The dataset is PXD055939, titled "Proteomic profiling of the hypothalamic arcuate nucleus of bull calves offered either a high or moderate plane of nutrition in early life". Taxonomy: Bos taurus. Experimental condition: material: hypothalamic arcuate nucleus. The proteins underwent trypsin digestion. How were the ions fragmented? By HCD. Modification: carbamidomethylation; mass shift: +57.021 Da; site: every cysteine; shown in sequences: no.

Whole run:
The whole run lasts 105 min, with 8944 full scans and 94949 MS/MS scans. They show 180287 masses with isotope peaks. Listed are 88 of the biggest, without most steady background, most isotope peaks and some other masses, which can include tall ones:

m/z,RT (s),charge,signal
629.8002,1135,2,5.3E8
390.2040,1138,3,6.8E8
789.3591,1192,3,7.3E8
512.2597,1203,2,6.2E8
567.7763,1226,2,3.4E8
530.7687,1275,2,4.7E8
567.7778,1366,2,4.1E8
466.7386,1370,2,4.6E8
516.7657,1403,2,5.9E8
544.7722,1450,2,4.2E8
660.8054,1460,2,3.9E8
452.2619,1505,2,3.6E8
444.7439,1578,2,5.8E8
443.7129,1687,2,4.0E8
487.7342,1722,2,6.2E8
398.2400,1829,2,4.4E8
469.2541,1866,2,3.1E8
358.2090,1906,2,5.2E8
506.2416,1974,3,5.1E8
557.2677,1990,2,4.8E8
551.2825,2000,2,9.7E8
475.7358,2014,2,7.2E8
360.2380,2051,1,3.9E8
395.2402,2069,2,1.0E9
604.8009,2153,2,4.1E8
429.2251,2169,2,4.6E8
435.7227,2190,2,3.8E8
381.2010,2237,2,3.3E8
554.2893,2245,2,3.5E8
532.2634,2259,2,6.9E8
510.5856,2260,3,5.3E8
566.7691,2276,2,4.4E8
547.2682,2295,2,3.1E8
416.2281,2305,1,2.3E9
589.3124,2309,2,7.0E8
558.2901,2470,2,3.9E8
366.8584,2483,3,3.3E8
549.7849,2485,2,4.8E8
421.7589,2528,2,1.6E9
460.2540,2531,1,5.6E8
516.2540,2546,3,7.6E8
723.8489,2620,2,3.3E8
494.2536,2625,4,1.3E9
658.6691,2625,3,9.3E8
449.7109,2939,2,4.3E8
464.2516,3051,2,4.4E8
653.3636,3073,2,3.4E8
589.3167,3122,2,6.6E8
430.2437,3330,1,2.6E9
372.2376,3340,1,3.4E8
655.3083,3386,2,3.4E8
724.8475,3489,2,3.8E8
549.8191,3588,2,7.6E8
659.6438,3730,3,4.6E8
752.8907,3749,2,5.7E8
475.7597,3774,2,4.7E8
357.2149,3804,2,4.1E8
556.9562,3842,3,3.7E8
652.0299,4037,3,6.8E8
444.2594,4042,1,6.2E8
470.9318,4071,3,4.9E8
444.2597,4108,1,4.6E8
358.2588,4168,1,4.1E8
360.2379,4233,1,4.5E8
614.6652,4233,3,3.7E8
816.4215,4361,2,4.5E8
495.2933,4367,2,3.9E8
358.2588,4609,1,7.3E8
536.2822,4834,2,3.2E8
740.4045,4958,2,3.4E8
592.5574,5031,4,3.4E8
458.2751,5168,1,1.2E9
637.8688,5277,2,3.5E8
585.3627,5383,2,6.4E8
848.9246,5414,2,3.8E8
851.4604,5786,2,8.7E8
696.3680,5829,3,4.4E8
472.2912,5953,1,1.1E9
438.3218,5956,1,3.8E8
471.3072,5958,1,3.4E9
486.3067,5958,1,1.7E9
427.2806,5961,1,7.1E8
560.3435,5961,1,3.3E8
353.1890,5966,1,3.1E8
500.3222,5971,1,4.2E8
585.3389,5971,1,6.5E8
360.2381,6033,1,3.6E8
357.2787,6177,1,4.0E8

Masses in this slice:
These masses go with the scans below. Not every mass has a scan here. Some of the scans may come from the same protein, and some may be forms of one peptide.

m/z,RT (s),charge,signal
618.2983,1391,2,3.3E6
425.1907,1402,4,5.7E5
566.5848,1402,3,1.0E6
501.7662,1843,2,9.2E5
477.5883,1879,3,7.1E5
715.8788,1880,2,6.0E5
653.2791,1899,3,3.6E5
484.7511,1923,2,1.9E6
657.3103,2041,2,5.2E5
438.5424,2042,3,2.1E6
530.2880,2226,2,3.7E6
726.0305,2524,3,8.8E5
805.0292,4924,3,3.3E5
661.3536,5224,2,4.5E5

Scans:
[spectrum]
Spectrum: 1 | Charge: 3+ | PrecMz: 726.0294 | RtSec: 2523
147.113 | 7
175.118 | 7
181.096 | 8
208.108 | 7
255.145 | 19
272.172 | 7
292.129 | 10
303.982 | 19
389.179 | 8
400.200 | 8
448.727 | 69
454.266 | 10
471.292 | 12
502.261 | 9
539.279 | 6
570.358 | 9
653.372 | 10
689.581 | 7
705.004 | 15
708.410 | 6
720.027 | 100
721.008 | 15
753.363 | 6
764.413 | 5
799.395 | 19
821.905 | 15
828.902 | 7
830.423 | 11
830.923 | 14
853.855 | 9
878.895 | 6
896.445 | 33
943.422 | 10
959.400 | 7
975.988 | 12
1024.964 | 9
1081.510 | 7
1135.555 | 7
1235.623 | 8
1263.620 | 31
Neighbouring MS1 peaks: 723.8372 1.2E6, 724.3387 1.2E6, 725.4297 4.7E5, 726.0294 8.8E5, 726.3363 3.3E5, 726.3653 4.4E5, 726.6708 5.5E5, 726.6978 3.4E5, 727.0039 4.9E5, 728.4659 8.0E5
Peak labels:
* 175.118 = y1
* 208.108 = b2-H2O
* 292.129 = int. YQ
* 389.179 = b3
* 400.200 = y7++
* 448.727 = y8++
* 502.261 = y4
* 539.279 = b9-H2O++
* 720.027 = p-H2O+++
* 753.363 = b6-NH3
* 799.395 = y7
* 821.905 = y15-NH3++
* 828.902 = b15-H2O++
* 830.423 = y15++
* 830.923 = y15++ iso1
* 896.445 = y8
* 975.988 = y17++
* 1135.555 = b10-NH3
* 1263.620 = b11-NH3
Matches:
- QPYQPRPLDGQPPAEPTER	very likely, 90%
Protein: Zona occludens protein 1 (TJP1, A0AAA9S4Y0)

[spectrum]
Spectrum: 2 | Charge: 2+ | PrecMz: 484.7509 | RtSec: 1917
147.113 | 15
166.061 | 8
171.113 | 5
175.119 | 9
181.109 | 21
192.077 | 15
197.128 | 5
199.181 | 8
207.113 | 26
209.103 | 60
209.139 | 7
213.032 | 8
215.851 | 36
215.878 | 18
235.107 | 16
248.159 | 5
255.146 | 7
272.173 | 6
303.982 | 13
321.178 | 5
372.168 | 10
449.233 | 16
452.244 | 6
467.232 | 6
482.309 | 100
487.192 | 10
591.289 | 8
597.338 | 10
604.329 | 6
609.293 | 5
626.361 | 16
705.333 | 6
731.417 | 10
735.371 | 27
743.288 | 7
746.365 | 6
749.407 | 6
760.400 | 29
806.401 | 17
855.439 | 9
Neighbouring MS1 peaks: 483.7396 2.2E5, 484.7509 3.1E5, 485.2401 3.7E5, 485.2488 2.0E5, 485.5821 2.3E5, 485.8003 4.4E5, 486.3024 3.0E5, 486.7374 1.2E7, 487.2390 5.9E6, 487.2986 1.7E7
Peak labels:
* 175.119 = y1
* 181.109 = a2
* 209.103 = b2
* 255.146 = y2-NH3
* 272.173 = y2
* 372.168 = b3
* 449.233 = y7++
* 482.309 = y4
* 487.192 = b4
* 597.338 = y5
* 760.400 = y6
Matches:
- AHYDPLPR	near certain, 99%
Protein: Zona occludens protein 1 (TJP1, A0AAA9S4Y0)

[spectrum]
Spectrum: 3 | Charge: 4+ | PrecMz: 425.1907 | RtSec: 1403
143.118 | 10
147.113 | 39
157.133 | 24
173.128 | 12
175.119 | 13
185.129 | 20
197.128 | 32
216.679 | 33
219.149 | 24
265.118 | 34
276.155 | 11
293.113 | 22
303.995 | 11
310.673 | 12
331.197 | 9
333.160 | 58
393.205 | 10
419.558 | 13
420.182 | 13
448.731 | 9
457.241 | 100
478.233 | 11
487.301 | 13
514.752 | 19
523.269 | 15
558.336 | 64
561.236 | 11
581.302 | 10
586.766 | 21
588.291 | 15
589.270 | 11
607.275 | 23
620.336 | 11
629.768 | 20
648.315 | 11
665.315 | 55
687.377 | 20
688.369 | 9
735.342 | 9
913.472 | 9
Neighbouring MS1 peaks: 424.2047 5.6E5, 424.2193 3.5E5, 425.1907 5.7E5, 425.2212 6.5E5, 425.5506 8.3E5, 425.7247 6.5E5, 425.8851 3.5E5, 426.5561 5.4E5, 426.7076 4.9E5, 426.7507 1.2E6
Peak labels:
* 147.113 = y1
* 276.155 = y2
* 420.182 = y11+++
* 561.236 = y10++
* 629.768 = y11++
Matches:
- YYLHDDREGEGSEK	very likely, 90%
Protein: Thyroid hormone receptor associated protein 3 (THRAP3, A0A3Q1NI32)

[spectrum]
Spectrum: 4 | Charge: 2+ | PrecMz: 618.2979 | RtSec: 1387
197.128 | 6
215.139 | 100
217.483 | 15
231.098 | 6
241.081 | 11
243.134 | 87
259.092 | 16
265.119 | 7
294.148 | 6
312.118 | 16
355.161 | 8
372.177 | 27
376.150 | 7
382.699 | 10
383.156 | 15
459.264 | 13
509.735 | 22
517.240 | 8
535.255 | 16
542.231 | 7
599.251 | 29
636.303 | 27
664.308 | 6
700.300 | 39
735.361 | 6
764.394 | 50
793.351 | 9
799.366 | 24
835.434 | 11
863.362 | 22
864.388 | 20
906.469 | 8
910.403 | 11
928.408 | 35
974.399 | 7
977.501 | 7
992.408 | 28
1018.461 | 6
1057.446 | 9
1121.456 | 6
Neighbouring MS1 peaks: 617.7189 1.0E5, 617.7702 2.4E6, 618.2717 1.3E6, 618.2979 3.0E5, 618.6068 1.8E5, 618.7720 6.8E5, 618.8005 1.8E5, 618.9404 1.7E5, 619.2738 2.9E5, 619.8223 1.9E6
Peak labels:
* 231.098 = a2
* 241.081 = b2-H2O
* 259.092 = b2
* 312.118 = b3-H2O
* 382.699 = y8++
* 383.156 = b4-H2O
* 764.394 = y8
* 835.434 = y9
* 906.469 = y10
* 977.501 = y11
Matches:
- EEAAAPGGAAYTK	very likely, 90%
Protein: Thyroid hormone receptor associated protein 3 (THRAP3, A0A3Q1NI32)
Probably mixed in: LEEYTGTM(ox)M(ox)K (2+), giving b2 243.134, y2 294.148, b3 372.177, y4 542.231, y5 599.251, y6 700.300, y7 863.362, y8 992.408

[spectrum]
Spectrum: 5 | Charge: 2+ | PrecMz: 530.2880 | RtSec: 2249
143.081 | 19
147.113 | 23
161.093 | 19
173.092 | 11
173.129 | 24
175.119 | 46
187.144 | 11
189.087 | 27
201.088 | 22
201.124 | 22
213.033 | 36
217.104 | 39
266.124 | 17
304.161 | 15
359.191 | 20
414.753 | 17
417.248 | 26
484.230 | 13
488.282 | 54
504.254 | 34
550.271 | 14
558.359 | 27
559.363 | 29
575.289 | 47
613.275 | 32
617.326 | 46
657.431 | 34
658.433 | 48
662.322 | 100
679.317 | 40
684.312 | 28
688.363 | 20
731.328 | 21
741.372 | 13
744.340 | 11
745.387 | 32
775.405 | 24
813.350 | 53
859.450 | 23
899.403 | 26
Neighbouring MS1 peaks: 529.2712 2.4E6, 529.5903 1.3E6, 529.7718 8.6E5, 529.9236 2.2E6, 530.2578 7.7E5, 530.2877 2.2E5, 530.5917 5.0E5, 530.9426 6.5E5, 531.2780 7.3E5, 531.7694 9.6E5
Peak labels:
* 173.129 = a2
* 175.119 = y1
* 201.124 = b2
* 304.161 = y2
* 859.450 = y7
Matches:
- TVEEVVVER	very likely, 90%
Protein: Zona occludens protein 1 (TJP1, A0AAA9S4Y0)
Probably mixed in: HQAFEAELSANQSR (3+), giving b2 266.124, b4 484.230, y4 504.254, y5 575.289, b5 613.275, y6 662.322, b6 684.312, y7 775.405, b7 813.350

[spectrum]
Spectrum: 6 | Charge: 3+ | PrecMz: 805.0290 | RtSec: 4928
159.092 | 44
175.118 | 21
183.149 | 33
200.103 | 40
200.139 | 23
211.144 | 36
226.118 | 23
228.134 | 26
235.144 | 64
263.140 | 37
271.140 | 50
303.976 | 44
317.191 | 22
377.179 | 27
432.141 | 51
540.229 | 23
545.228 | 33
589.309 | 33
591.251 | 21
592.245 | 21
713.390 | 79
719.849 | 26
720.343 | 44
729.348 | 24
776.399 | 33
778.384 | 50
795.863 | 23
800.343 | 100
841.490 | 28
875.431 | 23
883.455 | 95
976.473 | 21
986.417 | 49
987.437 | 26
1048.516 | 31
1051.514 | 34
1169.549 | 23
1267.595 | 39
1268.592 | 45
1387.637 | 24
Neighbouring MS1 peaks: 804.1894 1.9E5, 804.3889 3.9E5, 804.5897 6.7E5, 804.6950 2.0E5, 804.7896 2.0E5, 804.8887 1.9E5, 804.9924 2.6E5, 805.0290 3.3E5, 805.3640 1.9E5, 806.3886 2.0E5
Peak labels:
* 159.092 = W immonium
* 540.229 = y4
* 776.399 = b6
* 800.343 = y6
* 986.417 = y7
* 1169.549 = b9
Matches:
- YDDRLLTYEEQWPYYDDK via the M+1 peak	very likely, 85%
Protein: Zona occludens protein 1 (TJP1, A0AAA9S4Y0)

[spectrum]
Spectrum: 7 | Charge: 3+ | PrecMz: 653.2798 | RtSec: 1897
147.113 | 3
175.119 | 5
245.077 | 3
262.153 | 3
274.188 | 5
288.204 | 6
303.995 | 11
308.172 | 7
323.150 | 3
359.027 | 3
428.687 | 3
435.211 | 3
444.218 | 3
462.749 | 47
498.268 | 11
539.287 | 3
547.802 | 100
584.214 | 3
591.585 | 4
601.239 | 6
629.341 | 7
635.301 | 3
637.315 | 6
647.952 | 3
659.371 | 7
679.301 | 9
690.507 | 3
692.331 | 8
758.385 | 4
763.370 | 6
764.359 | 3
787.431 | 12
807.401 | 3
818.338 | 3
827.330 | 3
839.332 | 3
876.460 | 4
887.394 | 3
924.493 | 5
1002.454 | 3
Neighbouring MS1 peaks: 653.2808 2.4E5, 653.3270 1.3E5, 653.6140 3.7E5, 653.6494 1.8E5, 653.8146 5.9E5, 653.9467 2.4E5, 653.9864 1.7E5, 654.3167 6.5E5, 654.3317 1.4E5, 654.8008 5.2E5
Peak labels:
* 147.113 = y1
* 323.150 = b3
* 435.211 = y6-H2O++
* 444.218 = y6++
* 584.214 = b5-NH3
* 591.585 = y13+++
* 601.239 = b5
* 629.341 = y4
* 679.301 = y10++
* 758.385 = y5
* 818.338 = y12++
* 827.330 = b7
* 1002.454 = y7
Matches:
- ANHYDPEEDEEYYRK	near certain, 99%
Protein: Zona occludens protein 1 (TJP1, A0AAA9S4Y0)

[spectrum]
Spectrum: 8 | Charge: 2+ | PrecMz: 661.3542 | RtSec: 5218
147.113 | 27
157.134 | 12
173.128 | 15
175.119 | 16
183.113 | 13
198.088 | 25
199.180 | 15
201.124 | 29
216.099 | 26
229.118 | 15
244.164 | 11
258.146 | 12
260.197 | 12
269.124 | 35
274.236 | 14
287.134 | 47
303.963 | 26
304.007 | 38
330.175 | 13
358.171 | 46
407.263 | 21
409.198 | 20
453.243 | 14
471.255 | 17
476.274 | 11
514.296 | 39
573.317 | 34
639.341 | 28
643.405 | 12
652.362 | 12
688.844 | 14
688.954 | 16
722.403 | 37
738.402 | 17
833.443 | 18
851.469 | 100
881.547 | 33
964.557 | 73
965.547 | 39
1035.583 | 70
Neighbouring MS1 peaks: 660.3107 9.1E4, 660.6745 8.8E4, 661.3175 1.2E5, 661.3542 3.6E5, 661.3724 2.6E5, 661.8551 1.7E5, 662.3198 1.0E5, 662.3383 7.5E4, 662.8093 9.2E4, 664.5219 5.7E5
Peak labels:
* 147.113 = y1
* 260.197 = y2
* 269.124 = b3-H2O
* 287.134 = b3
* 330.175 = a4
* 358.171 = b4
* 407.263 = y3
* 453.243 = b5-H2O
* 471.255 = b5
* 573.317 = y10-H2O++
* 722.403 = y6
* 833.443 = y7-H2O
Matches:
- ASQALESLDFLK	near certain, 99%
Protein: Myosin IE (MYO1E, A0AAA9S635)

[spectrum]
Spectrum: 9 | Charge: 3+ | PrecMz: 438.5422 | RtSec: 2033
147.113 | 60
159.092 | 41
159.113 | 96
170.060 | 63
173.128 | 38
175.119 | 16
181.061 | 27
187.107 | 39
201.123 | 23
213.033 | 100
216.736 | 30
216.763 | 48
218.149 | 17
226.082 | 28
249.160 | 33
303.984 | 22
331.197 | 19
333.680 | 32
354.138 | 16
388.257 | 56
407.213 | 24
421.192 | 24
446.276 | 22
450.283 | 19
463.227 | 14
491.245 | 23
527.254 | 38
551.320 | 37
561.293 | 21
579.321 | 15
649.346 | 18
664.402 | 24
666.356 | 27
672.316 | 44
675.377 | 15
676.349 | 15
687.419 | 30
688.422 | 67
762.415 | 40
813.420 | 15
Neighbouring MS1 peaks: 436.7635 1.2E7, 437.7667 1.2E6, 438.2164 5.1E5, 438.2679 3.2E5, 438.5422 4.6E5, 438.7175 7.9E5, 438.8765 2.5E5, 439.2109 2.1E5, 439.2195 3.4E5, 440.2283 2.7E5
Peak labels:
* 147.113 = y1
* 226.082 = b2-H2O
* 333.680 = y5++
* 354.138 = b3-H2O
* 407.213 = y6++
* 450.283 = y3
* 463.227 = y7-NH3++
* 527.254 = y8-NH3++
* 579.321 = y4
* 666.356 = y5
* 813.420 = y6
Matches:
- ENQEFSEFRK	near certain, 99%
Protein: Glioblastoma amplified sequence (NIPSNAP2, Q3SWX4)

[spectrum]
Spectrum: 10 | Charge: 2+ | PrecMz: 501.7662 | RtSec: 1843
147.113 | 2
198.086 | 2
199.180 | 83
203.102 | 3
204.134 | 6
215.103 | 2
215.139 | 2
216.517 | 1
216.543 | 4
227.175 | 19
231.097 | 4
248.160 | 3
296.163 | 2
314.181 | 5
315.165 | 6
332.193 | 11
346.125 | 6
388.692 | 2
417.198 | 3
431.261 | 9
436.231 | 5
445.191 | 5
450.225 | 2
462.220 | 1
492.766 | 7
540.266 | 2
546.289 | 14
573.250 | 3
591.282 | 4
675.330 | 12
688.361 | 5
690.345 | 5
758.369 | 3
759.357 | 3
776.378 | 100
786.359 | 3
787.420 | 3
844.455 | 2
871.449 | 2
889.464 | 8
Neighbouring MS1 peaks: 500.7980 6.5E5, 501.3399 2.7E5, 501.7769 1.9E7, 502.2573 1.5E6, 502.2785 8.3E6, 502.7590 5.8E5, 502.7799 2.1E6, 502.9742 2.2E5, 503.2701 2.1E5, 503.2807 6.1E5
Peak labels:
* 198.086 = b3-H2O
* 315.165 = b4
* 492.766 = p-H2O++
* 688.361 = y6
* 787.420 = y7
* 844.455 = y8
Matches:
- ASGVSELSPR	very likely, 90%
Protein: Thyroid hormone receptor associated protein 3 (THRAP3, A0A3Q1NI32)
Probably mixed in: LITEDVQGK (2+), giving y1 147.113, y2 204.134, b2 227.175, y3 332.193, y4 431.261, y5 546.289, y6 675.330, y7 776.378, y8 889.464

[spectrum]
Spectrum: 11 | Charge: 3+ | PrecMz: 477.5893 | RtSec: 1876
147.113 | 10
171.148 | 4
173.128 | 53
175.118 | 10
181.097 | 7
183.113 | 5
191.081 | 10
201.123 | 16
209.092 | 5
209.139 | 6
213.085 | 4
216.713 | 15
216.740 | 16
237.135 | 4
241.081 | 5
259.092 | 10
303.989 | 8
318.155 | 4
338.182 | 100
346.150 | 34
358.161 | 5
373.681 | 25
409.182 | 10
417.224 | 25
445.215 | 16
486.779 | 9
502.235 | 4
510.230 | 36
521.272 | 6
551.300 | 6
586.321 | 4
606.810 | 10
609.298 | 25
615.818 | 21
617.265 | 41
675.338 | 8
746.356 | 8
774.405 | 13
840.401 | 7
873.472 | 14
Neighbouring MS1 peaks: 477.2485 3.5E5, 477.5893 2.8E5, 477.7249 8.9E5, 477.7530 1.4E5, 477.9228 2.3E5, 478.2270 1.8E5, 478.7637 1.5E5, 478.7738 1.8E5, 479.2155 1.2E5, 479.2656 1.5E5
Peak labels:
* 147.113 = y1
* 173.128 = a2
* 183.113 = b2-H2O
* 201.123 = b2
* 358.161 = int. VEE
* 486.779 = y8++
* 521.272 = b9++
* 551.300 = y9++
* 606.810 = y10-H2O++
* 615.818 = y10++
* 675.338 = y5
* 774.405 = y6
* 873.472 = y7
Matches:
- TVEEVVVERNEK	near certain, 99%
Protein: Zona occludens protein 1 (TJP1, A0AAA9S4Y0)

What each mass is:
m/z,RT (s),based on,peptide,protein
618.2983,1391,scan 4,EEAAAPGGAAYTK,THRAP3
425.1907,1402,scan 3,YYLHDDREGEGSEK,THRAP3
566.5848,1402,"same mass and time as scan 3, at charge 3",YYLHDDREGEGSEK,THRAP3
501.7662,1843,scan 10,ASGVSELSPR,THRAP3
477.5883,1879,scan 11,TVEEVVVERNEK,TJP1
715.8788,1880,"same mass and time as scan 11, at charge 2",TVEEVVVERNEK,TJP1
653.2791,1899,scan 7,ANHYDPEEDEEYYRK,TJP1
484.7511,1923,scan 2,AHYDPLPR,TJP1
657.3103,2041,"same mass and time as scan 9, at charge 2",ENQEFSEFRK,NIPSNAP2
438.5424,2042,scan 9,ENQEFSEFRK,NIPSNAP2
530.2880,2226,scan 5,TVEEVVVER,TJP1
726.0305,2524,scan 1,QPYQPRPLDGQPPAEPTER,TJP1
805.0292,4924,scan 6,YDDRLLTYEEQWPYYDDK via the M+1 peak,TJP1
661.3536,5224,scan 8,ASQALESLDFLK,MYO1E

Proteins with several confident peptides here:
- Scans 1, 2, 5, 6, 7 and 11: 6 peptides of Zona occludens protein 1 (TJP1, A0AAA9S4Y0). These scans cover residues 458-469, 1172-1208, 1226-1233 and 1430-1444 of its 1855 residues.
- Scans 3, 4 and 10: 3 peptides of Thyroid hormone receptor associated protein 3 (THRAP3, A0A3Q1NI32). These scans cover residues 237-246, 335-347 and 883-896 of its 958 residues.